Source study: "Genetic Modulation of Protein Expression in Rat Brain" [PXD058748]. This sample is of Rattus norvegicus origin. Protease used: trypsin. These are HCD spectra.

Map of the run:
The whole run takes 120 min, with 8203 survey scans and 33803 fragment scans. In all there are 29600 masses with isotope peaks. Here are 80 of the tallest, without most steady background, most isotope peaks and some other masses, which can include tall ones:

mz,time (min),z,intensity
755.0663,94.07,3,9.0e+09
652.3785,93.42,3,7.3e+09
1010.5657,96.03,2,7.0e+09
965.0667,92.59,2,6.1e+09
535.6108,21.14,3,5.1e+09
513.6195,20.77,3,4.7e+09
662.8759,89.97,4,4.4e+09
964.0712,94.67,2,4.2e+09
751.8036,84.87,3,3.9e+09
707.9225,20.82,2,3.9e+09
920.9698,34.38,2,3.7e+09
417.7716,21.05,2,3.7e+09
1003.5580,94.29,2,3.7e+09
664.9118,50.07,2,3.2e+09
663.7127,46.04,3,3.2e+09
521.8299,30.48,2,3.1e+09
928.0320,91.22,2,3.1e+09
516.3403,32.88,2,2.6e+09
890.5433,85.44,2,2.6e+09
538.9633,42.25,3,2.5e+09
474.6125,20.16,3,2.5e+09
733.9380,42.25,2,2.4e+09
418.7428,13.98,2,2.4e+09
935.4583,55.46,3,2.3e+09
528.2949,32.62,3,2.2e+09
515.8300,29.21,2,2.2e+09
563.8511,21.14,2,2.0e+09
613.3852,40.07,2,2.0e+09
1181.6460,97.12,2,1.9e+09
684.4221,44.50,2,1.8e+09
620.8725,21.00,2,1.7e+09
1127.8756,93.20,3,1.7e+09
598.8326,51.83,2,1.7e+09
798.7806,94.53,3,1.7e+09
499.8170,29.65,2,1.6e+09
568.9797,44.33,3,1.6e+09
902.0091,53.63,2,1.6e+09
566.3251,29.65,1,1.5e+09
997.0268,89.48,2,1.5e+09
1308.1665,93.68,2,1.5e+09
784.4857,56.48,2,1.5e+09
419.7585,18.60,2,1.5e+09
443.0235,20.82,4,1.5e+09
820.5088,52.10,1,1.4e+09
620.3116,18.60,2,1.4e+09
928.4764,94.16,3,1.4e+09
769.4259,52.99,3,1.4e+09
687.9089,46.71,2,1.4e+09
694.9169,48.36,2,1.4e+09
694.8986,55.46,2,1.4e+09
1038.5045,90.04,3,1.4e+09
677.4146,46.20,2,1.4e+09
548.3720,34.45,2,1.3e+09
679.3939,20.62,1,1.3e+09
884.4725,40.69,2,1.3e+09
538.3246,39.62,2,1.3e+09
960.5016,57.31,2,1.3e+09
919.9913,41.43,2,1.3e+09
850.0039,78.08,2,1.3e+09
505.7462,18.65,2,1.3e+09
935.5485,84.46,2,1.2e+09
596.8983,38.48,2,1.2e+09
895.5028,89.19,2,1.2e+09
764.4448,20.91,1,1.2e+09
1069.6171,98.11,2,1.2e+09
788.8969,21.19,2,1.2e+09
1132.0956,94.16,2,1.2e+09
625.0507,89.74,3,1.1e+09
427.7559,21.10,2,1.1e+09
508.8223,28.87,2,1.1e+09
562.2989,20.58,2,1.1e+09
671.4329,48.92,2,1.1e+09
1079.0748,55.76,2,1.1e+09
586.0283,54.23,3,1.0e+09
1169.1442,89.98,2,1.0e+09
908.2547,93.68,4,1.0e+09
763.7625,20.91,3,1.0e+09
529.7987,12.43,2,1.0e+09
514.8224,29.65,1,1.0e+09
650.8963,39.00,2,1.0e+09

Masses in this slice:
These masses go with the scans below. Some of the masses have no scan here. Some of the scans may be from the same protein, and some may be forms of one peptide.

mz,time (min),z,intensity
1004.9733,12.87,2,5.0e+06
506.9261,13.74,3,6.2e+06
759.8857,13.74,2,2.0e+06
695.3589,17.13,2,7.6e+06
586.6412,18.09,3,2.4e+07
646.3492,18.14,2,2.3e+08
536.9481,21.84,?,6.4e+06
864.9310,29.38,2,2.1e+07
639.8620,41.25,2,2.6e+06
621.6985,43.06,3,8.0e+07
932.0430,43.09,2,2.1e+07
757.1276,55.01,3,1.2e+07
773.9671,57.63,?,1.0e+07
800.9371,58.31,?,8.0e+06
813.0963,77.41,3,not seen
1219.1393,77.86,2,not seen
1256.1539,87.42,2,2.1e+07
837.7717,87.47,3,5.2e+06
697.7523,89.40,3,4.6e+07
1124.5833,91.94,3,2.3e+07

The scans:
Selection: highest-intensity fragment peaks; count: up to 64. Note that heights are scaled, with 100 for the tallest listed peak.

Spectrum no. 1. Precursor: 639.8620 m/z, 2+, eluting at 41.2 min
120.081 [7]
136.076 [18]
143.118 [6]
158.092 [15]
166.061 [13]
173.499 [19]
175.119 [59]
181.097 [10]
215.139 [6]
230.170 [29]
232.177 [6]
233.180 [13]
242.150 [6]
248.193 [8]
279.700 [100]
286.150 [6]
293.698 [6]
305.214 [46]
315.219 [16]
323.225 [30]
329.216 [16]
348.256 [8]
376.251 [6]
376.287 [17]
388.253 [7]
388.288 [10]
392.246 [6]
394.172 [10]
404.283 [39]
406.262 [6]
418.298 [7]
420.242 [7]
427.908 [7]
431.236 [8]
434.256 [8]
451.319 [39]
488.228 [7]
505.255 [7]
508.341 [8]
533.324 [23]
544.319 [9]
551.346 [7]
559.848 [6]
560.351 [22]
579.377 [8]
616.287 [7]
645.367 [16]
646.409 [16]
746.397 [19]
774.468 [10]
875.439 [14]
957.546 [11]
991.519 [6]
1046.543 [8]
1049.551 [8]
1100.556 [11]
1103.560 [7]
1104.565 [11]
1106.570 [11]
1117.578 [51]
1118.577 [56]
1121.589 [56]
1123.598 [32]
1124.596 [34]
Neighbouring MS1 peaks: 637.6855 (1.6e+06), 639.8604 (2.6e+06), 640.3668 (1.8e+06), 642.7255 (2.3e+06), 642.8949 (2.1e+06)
Proposed sequence: [+304.2071]-VELQC[+57.0215]GLR (99%)
Protein: Small ribosomal subunit protein mS27 (Mrps27, D4A3E8)
Fragment matches: 158.092 (y1-NH3); 175.119 (y1); 305.214 (tag ion); 376.287 (a1); 404.283 (b1); 488.228 (y4-NH3); 505.255 (y4); 533.324 (b2); 616.287 (y5-NH3); 646.409 (b3); 746.397 (y6); 774.468 (b4); 875.439 (y7); 991.519 (b6)

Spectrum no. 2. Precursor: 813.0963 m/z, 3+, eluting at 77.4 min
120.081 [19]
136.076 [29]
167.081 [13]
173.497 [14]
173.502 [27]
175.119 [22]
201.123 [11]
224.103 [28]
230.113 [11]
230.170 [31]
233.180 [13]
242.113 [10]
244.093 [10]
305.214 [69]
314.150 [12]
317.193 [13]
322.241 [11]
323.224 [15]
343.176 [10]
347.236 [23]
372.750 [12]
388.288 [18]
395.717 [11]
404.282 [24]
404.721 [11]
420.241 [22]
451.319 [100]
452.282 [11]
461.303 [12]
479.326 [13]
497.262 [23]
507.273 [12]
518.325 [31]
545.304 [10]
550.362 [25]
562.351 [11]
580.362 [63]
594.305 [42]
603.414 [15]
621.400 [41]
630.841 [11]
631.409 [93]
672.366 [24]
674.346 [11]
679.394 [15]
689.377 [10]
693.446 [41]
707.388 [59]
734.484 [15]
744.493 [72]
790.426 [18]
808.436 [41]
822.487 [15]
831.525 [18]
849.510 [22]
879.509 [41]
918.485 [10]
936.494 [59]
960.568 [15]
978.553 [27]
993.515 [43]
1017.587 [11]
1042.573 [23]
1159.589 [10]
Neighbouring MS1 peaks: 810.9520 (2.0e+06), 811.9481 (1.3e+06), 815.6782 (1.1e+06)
Proposed sequence: [+304.2071]-DSSITQGPSFAYGELEK[+304.2071] (99%)
Protein: Myosin heavy chain 11 (Myh11, A0A8I5ZNN9)
Fragment matches: 120.081 (imm(F)); 136.076 (imm(Y)); 201.123 (SI internal); 224.103 (GPS-H2O internal); 230.113 (TQ internal); 242.113 (GPS internal); 305.214 (tag ion); 420.241 (b1); 451.319 (y1); 507.273 (b2); 562.351 (y2-H2O); 580.362 (y2); 594.305 (b3); 630.841 (y8²⁺); 679.394 (a4); 689.377 (b4-H2O); 693.446 (y3); 707.388 (b4); 790.426 (b5-H2O); 808.436 (b5); 822.487 (y4); 879.509 (y5); 918.485 (b6-H2O); 936.494 (b6); 993.515 (b7); 1042.573 (y6); 1159.589 (b9-H2O)

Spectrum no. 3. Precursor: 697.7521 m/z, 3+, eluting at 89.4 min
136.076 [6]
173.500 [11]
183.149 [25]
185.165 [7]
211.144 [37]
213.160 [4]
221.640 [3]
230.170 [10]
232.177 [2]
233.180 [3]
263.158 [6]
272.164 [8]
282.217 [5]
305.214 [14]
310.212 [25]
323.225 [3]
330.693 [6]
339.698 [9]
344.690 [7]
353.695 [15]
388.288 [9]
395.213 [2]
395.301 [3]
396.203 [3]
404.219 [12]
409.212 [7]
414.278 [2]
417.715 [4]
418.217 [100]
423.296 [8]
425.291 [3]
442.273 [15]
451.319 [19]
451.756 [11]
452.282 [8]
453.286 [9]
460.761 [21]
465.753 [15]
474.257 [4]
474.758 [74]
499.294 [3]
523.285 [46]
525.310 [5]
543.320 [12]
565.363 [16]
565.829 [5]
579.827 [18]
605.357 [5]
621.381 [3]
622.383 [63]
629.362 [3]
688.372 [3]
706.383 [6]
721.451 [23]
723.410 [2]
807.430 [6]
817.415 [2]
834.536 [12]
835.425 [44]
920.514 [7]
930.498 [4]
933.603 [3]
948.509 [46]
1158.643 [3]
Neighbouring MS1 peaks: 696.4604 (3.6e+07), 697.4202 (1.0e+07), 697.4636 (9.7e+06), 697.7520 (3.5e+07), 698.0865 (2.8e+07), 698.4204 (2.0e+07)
Proposed sequence: [+304.2071]-HTYEIPLVLVGNK[+304.2071] (99%)
Protein: GTP-binding protein Rit2 (Rit2, Q5BJQ5)
Fragment matches: 136.076 (imm(Y)); 183.149 (IP-CO internal); 185.165 (LV-CO internal); 211.144 (IP internal); 213.160 (LV internal); 221.640 (b1²⁺); 263.158 (b2-H2O²⁺); 272.164 (b2²⁺); 305.214 (tag ion); 310.212 (PLV internal); 344.690 (b3-H2O²⁺); 353.695 (b3²⁺); 409.212 (b4-H2O²⁺); 414.278 (a1); 418.217 (b4²⁺); 423.296 (IPLV internal); 442.273 (b1); 451.319 (y1); 465.753 (b5-H2O²⁺); 474.758 (b5²⁺); 523.285 (b6²⁺); 525.310 (b2-H2O); 543.320 (b2); 565.363 (y2); 579.827 (b7²⁺); 605.357 (y3-NH3); 622.383 (y3); 629.362 (b8²⁺); 688.372 (b3-H2O); 706.383 (b3); 721.451 (y4); 807.430 (a4); 817.415 (b4-H2O); 834.536 (y5); 835.425 (b4); 920.514 (a5); 930.498 (b5-H2O); 933.603 (y6); 948.509 (b5); 1158.643 (b7)

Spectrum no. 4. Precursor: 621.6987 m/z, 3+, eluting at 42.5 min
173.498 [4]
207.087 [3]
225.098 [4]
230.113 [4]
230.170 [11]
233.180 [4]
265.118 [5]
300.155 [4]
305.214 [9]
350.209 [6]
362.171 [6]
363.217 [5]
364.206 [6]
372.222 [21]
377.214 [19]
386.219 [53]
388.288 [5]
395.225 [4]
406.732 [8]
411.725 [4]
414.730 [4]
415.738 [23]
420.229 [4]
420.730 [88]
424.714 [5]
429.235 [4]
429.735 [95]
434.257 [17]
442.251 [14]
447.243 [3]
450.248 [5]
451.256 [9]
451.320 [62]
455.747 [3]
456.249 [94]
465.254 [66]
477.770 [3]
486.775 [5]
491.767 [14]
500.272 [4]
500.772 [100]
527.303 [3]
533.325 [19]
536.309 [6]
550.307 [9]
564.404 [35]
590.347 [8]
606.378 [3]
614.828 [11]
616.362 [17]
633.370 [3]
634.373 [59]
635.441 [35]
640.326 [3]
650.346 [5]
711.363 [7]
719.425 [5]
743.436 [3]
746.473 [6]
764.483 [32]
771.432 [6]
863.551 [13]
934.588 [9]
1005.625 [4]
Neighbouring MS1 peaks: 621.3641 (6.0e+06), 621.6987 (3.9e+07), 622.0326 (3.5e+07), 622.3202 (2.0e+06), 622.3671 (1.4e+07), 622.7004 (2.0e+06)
Proposed sequence: [+304.2071]-EVTHSAAVEALK[+304.2071] (99%)
Protein: Disks large homolog 4 (Dlg4, P31016)
Fragment matches: 207.087 (HS-H2O internal); 225.098 (HS internal); 230.113 (SAA internal); 300.155 (AVE internal); 305.214 (tag ion); 377.214 (b4-H2O²⁺); 386.219 (b4²⁺); 420.730 (b5-H2O²⁺); 429.735 (b5²⁺); 434.257 (b1); 451.320 (y1); 456.249 (b6-H2O²⁺); 465.254 (b6²⁺); 491.767 (b7-H2O²⁺); 500.772 (b7²⁺); 533.325 (b2); 550.307 (b8²⁺); 564.404 (y2); 606.378 (a3); 614.828 (b9²⁺); 616.362 (b3-H2O); 634.373 (b3); 635.441 (y3); 650.346 (b10²⁺); 743.436 (a4); 746.473 (y4-H2O); 764.483 (y4); 771.432 (b4); 863.551 (y5); 934.588 (y6); 1005.625 (y7)

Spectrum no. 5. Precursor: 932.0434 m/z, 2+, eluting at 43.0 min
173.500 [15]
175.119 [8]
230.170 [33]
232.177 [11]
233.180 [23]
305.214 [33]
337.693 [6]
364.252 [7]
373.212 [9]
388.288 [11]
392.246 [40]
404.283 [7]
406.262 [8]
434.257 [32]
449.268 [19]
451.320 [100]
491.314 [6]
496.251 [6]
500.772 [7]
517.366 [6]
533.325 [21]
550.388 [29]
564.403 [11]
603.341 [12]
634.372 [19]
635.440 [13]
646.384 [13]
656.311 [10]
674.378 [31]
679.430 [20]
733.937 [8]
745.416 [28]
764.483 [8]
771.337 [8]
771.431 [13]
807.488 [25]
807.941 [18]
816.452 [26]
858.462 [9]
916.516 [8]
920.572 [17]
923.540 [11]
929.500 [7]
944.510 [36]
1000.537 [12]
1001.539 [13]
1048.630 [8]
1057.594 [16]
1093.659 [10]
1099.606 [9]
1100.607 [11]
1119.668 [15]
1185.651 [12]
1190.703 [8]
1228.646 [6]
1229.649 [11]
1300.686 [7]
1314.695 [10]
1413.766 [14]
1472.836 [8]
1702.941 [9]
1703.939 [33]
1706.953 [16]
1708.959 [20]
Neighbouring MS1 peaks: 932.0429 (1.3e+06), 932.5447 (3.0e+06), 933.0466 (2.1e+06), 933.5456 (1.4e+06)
The same neutral mass as scan 4, at another charge. Shared peaks include scan 4's b2, b3, b4, b7²⁺, y1, y2, y3 and y4.
Proposed sequence: [+304.2071]-EVTHSAAVEALK[+304.2071] (99%)
Protein: Disks large homolog 4 (Dlg4, P31016)
Fragment matches: 305.214 (tag ion); 406.262 (a1); 434.257 (b1); 451.320 (y1); 500.772 (b7²⁺); 533.325 (b2); 564.403 (y2); 634.372 (b3); 635.440 (y3); 764.483 (y4); 771.431 (b4); 858.462 (b5); 929.500 (b6); 1000.537 (b7); 1001.539 (b7 isotope); 1099.606 (b8); 1100.607 (b8 isotope); 1228.646 (b9)

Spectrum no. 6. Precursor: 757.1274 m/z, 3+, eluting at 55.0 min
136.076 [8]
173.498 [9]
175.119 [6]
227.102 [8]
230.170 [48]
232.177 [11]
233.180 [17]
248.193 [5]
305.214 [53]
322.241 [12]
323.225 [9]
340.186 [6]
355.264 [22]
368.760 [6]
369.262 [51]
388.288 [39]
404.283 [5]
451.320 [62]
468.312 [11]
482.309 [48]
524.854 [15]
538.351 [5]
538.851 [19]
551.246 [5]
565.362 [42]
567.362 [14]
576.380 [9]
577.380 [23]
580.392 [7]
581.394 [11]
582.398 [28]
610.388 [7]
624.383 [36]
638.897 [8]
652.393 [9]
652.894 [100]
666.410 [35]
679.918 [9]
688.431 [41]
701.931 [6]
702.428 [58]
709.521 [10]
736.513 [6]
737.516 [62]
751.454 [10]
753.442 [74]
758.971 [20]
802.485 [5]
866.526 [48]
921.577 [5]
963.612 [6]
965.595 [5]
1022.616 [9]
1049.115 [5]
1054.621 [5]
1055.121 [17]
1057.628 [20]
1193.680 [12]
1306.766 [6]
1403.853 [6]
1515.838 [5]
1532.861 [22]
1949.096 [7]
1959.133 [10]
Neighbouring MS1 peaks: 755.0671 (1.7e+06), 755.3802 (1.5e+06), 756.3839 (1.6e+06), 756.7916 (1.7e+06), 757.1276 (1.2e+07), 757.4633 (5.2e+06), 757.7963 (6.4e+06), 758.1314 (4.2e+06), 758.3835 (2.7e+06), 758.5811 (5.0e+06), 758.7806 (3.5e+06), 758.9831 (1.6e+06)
Proposed sequence: [+304.2071]-K[+304.2071]PEIGNGVLSTNK[+304.2071] (99%)
Protein: C4b-binding protein alpha chain (C4bpa, Q63514)
Fragment matches: 227.102 (PE internal); 305.214 (tag ion); 340.186 (PEI internal); 369.262 (b1²⁺); 451.320 (y1); 482.309 (b3²⁺); 538.851 (b4²⁺); 565.362 (y2); 567.362 (b5²⁺); 624.383 (b6²⁺); 652.894 (b7²⁺); 666.410 (y3); 702.428 (b8²⁺); 709.521 (a1); 737.516 (b1); 751.454 (precursor-NH3³⁺); 753.442 (y4); 758.971 (b9²⁺); 802.485 (b10²⁺); 866.526 (y5); 963.612 (b3); 965.595 (y6); 1022.616 (y7); 1193.680 (y9); 1306.766 (y10); 1403.853 (b8); 1515.838 (y12-NH3); 1532.861 (y12)

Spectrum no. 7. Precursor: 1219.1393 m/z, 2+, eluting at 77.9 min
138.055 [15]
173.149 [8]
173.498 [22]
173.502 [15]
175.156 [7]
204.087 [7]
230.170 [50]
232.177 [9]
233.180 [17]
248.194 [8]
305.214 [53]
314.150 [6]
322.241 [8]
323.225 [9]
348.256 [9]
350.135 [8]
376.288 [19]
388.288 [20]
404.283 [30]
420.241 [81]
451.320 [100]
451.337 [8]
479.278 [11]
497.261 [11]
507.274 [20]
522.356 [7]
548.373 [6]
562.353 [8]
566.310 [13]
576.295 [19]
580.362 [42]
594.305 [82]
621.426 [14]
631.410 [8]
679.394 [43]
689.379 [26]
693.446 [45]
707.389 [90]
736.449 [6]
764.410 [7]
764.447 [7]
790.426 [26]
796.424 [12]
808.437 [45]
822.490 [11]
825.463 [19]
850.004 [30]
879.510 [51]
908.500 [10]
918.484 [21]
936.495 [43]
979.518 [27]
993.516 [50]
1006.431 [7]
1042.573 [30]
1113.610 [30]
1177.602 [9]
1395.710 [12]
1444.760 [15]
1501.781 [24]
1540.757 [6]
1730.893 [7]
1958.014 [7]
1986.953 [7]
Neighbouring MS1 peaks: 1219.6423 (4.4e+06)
Same neutral mass as scan 2, at another charge and at about the same time. Shared peaks include that scan's b6, b7, y1, y2, y3, y4, y5 and y6.
Proposed sequence: [+304.2071]-DSSITQGPSFAYGELEK[+304.2071] (99%)
Protein: Myosin heavy chain 11 (Myh11, A0A8I5ZNN9)
Fragment matches: 305.214 (tag ion); 350.135 (YGE internal); 420.241 (b1); 451.320 (y1); 479.278 (a2); 507.274 (b2); 562.353 (y2-H2O); 566.310 (a3); 576.295 (b3-H2O); 580.362 (y2); 594.305 (b3); 679.394 (a4); 689.379 (b4-H2O); 693.446 (y3); 707.389 (b4); 790.426 (b5-H2O); 808.437 (b5); 822.490 (y4); 879.510 (y5); 908.500 (a6); 918.484 (b6-H2O); 936.495 (b6); 993.516 (b7); 1042.573 (y6); 1113.610 (y7); 1177.602 (b9); 1395.710 (b11); 1444.760 (y10); 1501.781 (y11); 1540.757 (b12-H2O); 1730.893 (y13); 1986.953 (b16)

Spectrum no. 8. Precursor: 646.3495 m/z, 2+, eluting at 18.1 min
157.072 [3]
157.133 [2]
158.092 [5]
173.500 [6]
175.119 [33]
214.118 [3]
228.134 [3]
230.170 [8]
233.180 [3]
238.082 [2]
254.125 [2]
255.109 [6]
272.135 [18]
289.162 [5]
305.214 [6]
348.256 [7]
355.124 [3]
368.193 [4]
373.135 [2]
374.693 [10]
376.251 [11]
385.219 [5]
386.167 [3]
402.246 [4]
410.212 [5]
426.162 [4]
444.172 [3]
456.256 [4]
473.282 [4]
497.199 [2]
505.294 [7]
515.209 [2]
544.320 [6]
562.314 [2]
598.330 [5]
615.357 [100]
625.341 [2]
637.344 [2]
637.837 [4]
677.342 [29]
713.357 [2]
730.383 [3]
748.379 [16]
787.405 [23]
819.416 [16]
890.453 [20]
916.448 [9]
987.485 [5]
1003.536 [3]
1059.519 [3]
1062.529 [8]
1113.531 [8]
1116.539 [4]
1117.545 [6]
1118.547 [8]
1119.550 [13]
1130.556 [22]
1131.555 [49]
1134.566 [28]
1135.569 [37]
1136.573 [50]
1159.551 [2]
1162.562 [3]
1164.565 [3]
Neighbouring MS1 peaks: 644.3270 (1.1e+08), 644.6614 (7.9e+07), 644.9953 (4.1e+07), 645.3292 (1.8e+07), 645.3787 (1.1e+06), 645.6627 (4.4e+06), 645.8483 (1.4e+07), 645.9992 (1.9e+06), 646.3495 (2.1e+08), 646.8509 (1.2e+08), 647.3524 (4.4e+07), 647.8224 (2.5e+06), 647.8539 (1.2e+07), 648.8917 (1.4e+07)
Proposed sequence: [+304.2071]-AEGDAAALNR (99%)
Protein: Tropomyosin alpha-4 chain (Tpm4, P09495)
Fragment matches: 158.092 (y1-NH3); 175.119 (y1); 214.118 (AAA internal); 228.134 (LN internal); 272.135 (y2-NH3); 289.162 (y2); 305.214 (tag ion); 348.256 (a1); 373.135 (EGDA internal); 376.251 (b1); 385.219 (y3-NH3); 402.246 (y3); 456.256 (y4-NH3); 473.282 (y4); 505.294 (b2); 544.320 (y5); 562.314 (b3); 598.330 (y6-NH3); 615.357 (y6); 637.344 (precursor-H2O²⁺); 637.837 (precursor-NH3²⁺); 677.342 (b4); 713.357 (y7-NH3); 730.383 (y7); 748.379 (b5); 787.405 (y8); 819.416 (b6); 890.453 (b7); 916.448 (y9); 1003.536 (b8)

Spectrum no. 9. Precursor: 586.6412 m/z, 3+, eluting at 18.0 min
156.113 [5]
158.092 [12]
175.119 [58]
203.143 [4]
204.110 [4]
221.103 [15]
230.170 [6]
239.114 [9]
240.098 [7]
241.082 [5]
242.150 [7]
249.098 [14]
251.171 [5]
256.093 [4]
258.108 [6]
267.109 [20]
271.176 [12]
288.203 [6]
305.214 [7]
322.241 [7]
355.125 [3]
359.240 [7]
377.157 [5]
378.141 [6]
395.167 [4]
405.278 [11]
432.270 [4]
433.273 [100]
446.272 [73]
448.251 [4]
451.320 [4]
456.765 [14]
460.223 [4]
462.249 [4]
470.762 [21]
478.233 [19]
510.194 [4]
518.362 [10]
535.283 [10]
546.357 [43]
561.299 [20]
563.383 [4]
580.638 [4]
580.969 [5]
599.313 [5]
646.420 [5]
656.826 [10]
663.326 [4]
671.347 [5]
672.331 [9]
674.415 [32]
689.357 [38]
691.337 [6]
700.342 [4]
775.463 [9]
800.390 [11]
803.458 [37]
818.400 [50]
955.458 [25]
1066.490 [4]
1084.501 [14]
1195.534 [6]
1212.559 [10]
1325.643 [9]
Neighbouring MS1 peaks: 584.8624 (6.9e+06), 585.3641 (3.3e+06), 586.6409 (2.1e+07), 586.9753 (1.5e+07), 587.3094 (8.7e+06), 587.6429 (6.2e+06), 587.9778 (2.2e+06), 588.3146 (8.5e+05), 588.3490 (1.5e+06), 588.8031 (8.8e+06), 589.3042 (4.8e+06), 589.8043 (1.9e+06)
Proposed sequence: [+304.2071]-QIQEHEQDSALR (99%)
Protein: Serine/threonine-protein kinase TAO2 (Taok2, Q9JLS3)
Fragment matches: 158.092 (y1-NH3); 175.119 (y1); 239.114 (EH-CO internal); 240.098 (QE-H2O internal); 242.150 (IQ internal); 249.098 (EH-H2O internal); 258.108 (QE internal); 267.109 (EH internal); 271.176 (y2-NH3); 288.203 (y2); 305.214 (tag ion); 359.240 (y3); 377.157 (QEH-H2O internal); 395.167 (QEH internal); 405.278 (a1); 433.273 (b1); 446.272 (y4); 462.249 (b5-NH3²⁺); 470.762 (b5²⁺); 478.233 (y8²⁺); 510.194 (HEQD internal); 518.362 (a2); 535.283 (b6²⁺); 546.357 (b2); 561.299 (y5); 580.638 (precursor-H2O³⁺); 580.969 (precursor-NH3³⁺); 599.313 (b7²⁺); 646.420 (a3); 656.826 (b8²⁺); 663.326 (y11²⁺); 671.347 (y6-H2O); 672.331 (y6-NH3); 674.415 (b3); 689.357 (y6); 691.337 (b9-H2O²⁺); 700.342 (b9²⁺); 775.463 (a4); 800.390 (y7-H2O); 803.458 (b4); 818.400 (y7); 955.458 (y8); 1066.490 (y9-H2O); 1084.501 (y9); 1195.534 (y10-NH3); 1212.559 (y10); 1325.643 (y11)

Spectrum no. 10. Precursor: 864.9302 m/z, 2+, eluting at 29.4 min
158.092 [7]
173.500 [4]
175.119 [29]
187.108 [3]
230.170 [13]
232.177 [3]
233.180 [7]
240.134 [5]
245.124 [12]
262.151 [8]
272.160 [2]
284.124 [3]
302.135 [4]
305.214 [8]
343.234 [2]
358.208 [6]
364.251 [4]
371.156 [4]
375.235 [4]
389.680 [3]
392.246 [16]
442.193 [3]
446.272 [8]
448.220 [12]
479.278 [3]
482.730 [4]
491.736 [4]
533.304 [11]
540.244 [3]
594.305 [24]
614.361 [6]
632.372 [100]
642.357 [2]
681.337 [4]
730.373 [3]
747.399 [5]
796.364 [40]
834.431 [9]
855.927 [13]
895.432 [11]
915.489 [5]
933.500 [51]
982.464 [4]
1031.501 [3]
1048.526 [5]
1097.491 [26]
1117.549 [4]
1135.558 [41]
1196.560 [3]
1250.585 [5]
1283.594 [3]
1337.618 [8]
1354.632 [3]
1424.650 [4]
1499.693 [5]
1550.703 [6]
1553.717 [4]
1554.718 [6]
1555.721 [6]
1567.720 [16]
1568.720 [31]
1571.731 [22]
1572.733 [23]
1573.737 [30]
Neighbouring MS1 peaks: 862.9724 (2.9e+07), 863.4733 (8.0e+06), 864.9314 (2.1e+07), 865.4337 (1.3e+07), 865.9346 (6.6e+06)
Proposed sequence: [+304.2071]-SSDSDVSDVSAISR (99%)
Protein: Regulating synaptic membrane exocytosis protein 1 (Rims1, Q9JIR4)
Fragment matches: 158.092 (y1-NH3); 175.119 (y1); 187.108 (VS internal); 245.124 (y2-NH3); 262.151 (y2); 272.160 (SAI internal); 284.124 (SDV-H2O internal); 302.135 (SDV internal); 305.214 (tag ion); 358.208 (y3-NH3); 364.251 (a1); 375.235 (y3); 392.246 (b1); 446.272 (y4); 479.278 (b2); 533.304 (y5); 594.305 (b3); 614.361 (y6-H2O); 632.372 (y6); 681.337 (b4); 730.373 (y7-NH3); 747.399 (y7); 796.364 (b5); 834.431 (y8); 855.927 (precursor-H2O²⁺); 895.432 (b6); 915.489 (y9-H2O); 933.500 (y9); 982.464 (b7); 1031.501 (y10-NH3); 1048.526 (y10); 1097.491 (b8); 1117.549 (y11-H2O); 1135.558 (y11); 1196.560 (b9); 1250.585 (y12); 1283.594 (b10); 1337.618 (y13); 1354.632 (b11)

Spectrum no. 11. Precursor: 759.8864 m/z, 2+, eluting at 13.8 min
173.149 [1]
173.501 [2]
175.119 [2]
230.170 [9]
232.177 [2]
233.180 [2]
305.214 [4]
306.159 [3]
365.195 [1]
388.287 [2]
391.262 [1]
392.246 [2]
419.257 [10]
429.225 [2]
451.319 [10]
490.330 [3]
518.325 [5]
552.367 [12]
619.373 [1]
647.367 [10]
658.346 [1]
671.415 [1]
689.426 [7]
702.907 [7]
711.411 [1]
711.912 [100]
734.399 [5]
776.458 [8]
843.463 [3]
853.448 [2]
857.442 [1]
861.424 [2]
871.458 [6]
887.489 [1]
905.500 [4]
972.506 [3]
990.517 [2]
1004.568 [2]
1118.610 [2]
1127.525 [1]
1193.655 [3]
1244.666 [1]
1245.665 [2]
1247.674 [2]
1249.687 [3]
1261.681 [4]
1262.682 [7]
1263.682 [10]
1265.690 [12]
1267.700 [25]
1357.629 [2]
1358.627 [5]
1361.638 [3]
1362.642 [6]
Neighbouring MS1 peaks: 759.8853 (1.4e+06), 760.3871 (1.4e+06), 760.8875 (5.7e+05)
Proposed sequence: [+304.2071]-SHEAQVQEMR (90%)
Protein: Myosin heavy chain 11 (Myh11, A0A8I5ZNN9)
Fragment matches: 175.119 (y1); 305.214 (tag ion); 306.159 (y2); 392.246 (b1); 429.225 (b5²⁺); 658.346 (b3); 857.442 (b5); 861.424 (y7); 1127.525 (y9)

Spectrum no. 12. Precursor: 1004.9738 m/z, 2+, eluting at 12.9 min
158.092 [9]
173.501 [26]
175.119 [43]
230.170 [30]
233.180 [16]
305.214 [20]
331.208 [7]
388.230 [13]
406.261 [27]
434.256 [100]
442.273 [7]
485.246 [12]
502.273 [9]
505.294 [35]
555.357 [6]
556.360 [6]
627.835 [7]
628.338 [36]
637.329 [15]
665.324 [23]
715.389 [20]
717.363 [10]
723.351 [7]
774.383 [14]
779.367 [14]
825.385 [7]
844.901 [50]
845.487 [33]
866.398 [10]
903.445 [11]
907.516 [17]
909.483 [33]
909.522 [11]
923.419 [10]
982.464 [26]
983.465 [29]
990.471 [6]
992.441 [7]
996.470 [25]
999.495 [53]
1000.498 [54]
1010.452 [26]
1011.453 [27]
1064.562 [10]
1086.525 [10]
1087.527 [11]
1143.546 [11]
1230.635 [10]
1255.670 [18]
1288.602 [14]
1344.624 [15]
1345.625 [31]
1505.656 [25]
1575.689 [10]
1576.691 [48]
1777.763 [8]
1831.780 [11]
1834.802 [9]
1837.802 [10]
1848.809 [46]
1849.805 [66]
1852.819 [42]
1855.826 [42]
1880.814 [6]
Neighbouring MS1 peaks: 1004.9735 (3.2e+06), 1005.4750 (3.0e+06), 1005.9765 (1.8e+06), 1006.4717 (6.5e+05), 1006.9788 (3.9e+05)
Proposed sequence: [+304.2071]-EAC[+57.0215]GGSGSPGAGGGTNGGVR (99%)
Protein: Hyaluronan and proteoglycan link protein 4 (Hapln4, A0ABK0LGA2)
Fragment matches: 158.092 (y1-NH3); 175.119 (y1); 305.214 (tag ion); 331.208 (y3); 388.230 (y4); 406.261 (a1); 434.256 (b1); 485.246 (y5-NH3); 502.273 (y5); 505.294 (b2); 637.329 (a3); 665.324 (b3); 717.363 (y8); 774.383 (y9); 779.367 (b5); 866.398 (b6); 923.419 (b7); 982.464 (y12-NH3); 983.465 (y12-NH3 isotope); 992.441 (b8-H2O); 999.495 (y12); 1000.498 (y12 isotope); 1010.452 (b8); 1011.453 (b8 isotope); 1086.525 (y13); 1087.527 (y13 isotope); 1143.546 (y14); 1344.624 (y17); 1575.689 (y19)

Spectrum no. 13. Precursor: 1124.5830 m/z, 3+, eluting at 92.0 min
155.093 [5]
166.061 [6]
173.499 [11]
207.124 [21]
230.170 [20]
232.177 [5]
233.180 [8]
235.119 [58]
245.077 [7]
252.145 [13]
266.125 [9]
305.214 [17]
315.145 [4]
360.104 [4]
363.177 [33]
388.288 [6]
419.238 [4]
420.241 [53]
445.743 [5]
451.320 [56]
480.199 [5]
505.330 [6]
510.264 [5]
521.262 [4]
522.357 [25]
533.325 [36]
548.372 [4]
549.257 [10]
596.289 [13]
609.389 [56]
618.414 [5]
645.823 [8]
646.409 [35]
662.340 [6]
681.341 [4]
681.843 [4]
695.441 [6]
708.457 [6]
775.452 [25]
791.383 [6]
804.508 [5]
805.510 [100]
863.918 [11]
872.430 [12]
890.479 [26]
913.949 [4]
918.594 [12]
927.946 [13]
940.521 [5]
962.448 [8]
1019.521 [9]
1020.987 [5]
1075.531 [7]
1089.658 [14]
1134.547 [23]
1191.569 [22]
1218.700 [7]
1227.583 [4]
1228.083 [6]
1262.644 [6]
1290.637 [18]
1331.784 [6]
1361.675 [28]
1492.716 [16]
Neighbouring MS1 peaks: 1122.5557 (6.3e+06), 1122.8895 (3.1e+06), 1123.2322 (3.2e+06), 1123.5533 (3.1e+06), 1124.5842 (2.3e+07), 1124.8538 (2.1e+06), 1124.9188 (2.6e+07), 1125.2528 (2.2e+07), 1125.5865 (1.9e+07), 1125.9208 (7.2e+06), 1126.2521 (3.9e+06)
Proposed sequence: [+304.2071]-DIIEDEDGVAMPHQWLEGNLPVSAK[+304.2071] (99%)
Protein: Diacylglycerol kinase (Dgkh, D3ZSZ6)
Fragment matches: 207.124 (PH-CO internal); 235.119 (PH internal); 245.077 (ED internal); 266.125 (HQ internal); 305.214 (tag ion); 315.145 (QW internal); 360.104 (DED internal); 363.177 (PHQ internal); 420.241 (b1); 451.320 (y1); 505.330 (a2); 522.357 (y2); 533.325 (b2); 549.257 (PHQW internal); 609.389 (y3); 618.414 (a3); 646.409 (b3); 662.340 (PHQWL internal); 708.457 (y4); 775.452 (b4); 791.383 (PHQWLE internal); 805.510 (y5); 863.918 (b13²⁺); 890.479 (b5); 918.594 (y6); 927.946 (b14²⁺); 940.521 (y14²⁺); 1019.521 (b6); 1020.987 (b15²⁺); 1089.658 (y8); 1134.547 (b7); 1191.569 (b8); 1218.700 (y9); 1227.583 (b19²⁺); 1228.083 (b19²⁺ isotope); 1262.644 (a9); 1290.637 (b9); 1331.784 (y10); 1361.675 (b10); 1492.716 (b11)

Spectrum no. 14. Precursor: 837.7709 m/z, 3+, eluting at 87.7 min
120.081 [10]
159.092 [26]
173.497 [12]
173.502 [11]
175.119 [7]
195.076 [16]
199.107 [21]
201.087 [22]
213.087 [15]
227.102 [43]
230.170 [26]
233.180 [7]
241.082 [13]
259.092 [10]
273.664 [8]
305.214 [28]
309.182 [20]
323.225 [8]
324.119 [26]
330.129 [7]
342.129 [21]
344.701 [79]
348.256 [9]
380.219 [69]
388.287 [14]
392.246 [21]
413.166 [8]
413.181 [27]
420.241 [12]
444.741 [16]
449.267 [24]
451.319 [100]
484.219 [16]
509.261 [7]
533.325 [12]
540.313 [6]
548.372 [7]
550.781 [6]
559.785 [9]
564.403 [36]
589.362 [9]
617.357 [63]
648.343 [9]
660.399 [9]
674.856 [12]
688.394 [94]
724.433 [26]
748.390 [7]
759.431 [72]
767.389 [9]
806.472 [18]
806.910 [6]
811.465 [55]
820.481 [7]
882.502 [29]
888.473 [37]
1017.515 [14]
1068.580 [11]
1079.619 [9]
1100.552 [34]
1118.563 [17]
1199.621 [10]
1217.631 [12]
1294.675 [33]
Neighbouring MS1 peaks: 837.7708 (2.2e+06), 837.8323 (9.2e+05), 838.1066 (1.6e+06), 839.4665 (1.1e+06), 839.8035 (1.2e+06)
Proposed sequence: [+304.2071]-SGPAAAEETVPEWASC[+57.0215]LK[+304.2071] (99%)
Protein: Synaptopodin (Synpo, Q9Z327)
Fragment matches: 159.092 (imm(W)); 199.107 (PE-CO internal); 201.087 (AE internal); 227.102 (PE internal); 241.082 (EE-H2O internal); 259.092 (EE internal); 305.214 (tag ion); 330.129 (AEE internal); 392.246 (b1); 413.181 (PEW internal); 449.267 (b2); 451.319 (y1); 484.219 (PEWA internal); 564.403 (y2); 589.362 (a4); 617.357 (b4); 660.399 (a5); 688.394 (b5); 724.433 (y3); 759.431 (b6); 811.465 (y4); 882.502 (y5); 888.473 (b7); 1017.515 (b8); 1068.580 (y6); 1100.552 (b9-H2O); 1118.563 (b9); 1199.621 (b10-H2O); 1217.631 (b10); 1294.675 (y8)

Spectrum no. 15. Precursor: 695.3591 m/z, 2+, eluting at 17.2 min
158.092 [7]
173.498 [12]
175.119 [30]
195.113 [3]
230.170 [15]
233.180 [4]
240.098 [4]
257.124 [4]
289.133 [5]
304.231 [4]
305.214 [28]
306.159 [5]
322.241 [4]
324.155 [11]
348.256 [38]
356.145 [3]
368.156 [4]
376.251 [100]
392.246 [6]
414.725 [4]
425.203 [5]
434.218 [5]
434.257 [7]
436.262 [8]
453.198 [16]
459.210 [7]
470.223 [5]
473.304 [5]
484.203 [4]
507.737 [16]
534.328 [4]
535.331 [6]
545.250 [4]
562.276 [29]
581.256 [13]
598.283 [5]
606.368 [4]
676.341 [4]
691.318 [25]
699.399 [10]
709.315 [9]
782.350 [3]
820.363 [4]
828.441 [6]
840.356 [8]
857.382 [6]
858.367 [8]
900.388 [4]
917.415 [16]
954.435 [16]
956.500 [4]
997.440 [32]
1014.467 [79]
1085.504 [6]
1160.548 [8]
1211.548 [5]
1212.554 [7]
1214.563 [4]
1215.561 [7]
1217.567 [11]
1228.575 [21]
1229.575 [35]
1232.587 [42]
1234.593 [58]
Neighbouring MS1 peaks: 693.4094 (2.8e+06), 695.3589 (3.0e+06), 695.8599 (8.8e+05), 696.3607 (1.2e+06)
Proposed sequence: [+304.2071]-APPEEQQMR (99%)
Protein: Regulating synaptic membrane exocytosis protein 1 (Rims1, Q9JIR4)
Fragment matches: 158.092 (y1-NH3); 175.119 (y1); 195.113 (PP internal); 257.124 (QQ internal); 289.133 (y2-NH3); 305.214 (tag ion); 306.159 (y2); 324.155 (PPE internal); 348.256 (a1); 356.145 (PEE internal); 376.251 (b1); 434.218 (y3); 453.198 (PPEE internal); 459.210 (y7²⁺); 473.304 (b2); 484.203 (PEEQ internal); 507.737 (y8²⁺); 545.250 (y4-NH3); 562.276 (y4); 581.256 (PPEEQ internal); 691.318 (y5); 699.399 (b4); 709.315 (PPEEQQ internal); 820.363 (y6); 828.441 (b5); 900.388 (y7-NH3); 917.415 (y7); 956.500 (b6); 997.440 (y8-NH3); 1014.467 (y8)

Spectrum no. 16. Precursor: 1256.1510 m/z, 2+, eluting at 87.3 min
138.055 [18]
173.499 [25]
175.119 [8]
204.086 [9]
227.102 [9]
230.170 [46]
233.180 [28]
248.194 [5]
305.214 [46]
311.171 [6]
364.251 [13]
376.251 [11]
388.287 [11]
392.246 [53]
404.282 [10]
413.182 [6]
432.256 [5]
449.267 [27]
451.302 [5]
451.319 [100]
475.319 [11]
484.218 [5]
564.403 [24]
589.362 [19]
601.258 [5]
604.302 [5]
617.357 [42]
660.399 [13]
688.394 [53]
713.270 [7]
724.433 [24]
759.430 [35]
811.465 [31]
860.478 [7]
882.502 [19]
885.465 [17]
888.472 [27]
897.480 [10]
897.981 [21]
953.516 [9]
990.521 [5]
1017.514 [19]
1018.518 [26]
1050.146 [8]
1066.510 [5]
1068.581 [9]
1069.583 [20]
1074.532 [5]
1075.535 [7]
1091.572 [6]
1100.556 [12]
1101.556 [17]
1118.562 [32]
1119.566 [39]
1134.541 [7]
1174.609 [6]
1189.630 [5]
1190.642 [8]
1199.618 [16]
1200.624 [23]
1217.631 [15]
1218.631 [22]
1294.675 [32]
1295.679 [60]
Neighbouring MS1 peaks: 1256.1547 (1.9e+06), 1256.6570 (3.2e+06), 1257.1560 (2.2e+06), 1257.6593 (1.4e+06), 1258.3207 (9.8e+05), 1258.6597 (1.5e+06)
Same neutral mass as scan 14, at another charge and at about the same time. Shared peaks include scan 14's b10, y1, y2, y3, y4, y5, y6 and y8.
Proposed sequence: [+304.2071]-SGPAAAEETVPEWASC[+57.0215]LK[+304.2071] (99%)
Protein: Synaptopodin (Synpo, Q9Z327)
Fragment matches: 227.102 (PE internal); 305.214 (tag ion); 311.171 (PAAA internal); 364.251 (a1); 392.246 (b1); 413.182 (PEW internal); 449.267 (b2); 451.319 (y1); 484.218 (PEWA internal); 564.403 (y2); 589.362 (a4); 617.357 (b4); 660.399 (a5); 688.394 (b5); 724.433 (y3); 759.430 (b6); 811.465 (y4); 860.478 (a7); 882.502 (y5); 888.472 (b7); 1017.514 (b8); 1068.581 (y6); 1100.556 (b9-H2O); 1118.562 (b9); 1119.566 (b9 isotope); 1189.630 (a10); 1199.618 (b10-H2O); 1200.624 (b10-H2O isotope); 1217.631 (b10); 1218.631 (b10 isotope); 1294.675 (y8)

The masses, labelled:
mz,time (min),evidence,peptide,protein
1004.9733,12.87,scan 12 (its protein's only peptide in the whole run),[+304.2071]-EAC[+57.0215]GGSGSPGAGGGTNGGVR,Hapln4 (rests on one peptide)
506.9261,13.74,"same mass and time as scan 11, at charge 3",[+304.2071]-SHEAQVQEMR,Myh11
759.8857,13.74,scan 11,[+304.2071]-SHEAQVQEMR,Myh11
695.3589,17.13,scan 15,[+304.2071]-APPEEQQMR,Rims1
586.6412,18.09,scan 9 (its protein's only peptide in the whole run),[+304.2071]-QIQEHEQDSALR,Taok2 (rests on one peptide)
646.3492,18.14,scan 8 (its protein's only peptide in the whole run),[+304.2071]-AEGDAAALNR,Tpm4 (rests on one peptide)
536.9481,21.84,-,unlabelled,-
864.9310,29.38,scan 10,[+304.2071]-SSDSDVSDVSAISR,Rims1
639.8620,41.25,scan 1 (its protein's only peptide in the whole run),[+304.2071]-VELQC[+57.0215]GLR,Mrps27 (rests on one peptide)
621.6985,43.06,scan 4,[+304.2071]-EVTHSAAVEALK[+304.2071],Dlg4
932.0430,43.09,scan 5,[+304.2071]-EVTHSAAVEALK[+304.2071],Dlg4
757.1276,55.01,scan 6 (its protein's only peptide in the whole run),[+304.2071]-K[+304.2071]PEIGNGVLSTNK[+304.2071],C4bpa (rests on one peptide)
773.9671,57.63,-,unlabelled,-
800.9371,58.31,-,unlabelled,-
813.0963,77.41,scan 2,[+304.2071]-DSSITQGPSFAYGELEK[+304.2071],Myh11
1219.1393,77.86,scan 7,[+304.2071]-DSSITQGPSFAYGELEK[+304.2071],Myh11
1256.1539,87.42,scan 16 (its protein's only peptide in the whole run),[+304.2071]-SGPAAAEETVPEWASC[+57.0215]LK[+304.2071],Synpo (rests on one peptide)
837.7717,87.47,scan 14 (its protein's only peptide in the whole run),[+304.2071]-SGPAAAEETVPEWASC[+57.0215]LK[+304.2071],Synpo (rests on one peptide)
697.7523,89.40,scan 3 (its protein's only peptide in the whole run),[+304.2071]-HTYEIPLVLVGNK[+304.2071],Rit2 (rests on one peptide)
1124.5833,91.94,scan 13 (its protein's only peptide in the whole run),[+304.2071]-DIIEDEDGVAMPHQWLEGNLPVSAK[+304.2071],Dgkh (rests on one peptide)

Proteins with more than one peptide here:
- Scans 2, 7 and 11: 2 peptides of Myosin heavy chain 11 (Myh11, A0A8I5ZNN9). These scans cover residues 207-223 and 1196-1205 of its 1980 residues.
- Scans 10 and 15: 2 peptides of Regulating synaptic membrane exocytosis protein 1 (Rims1, Q9JIR4). These scans cover residues 390-398 and 1262-1275 of its 1615 residues.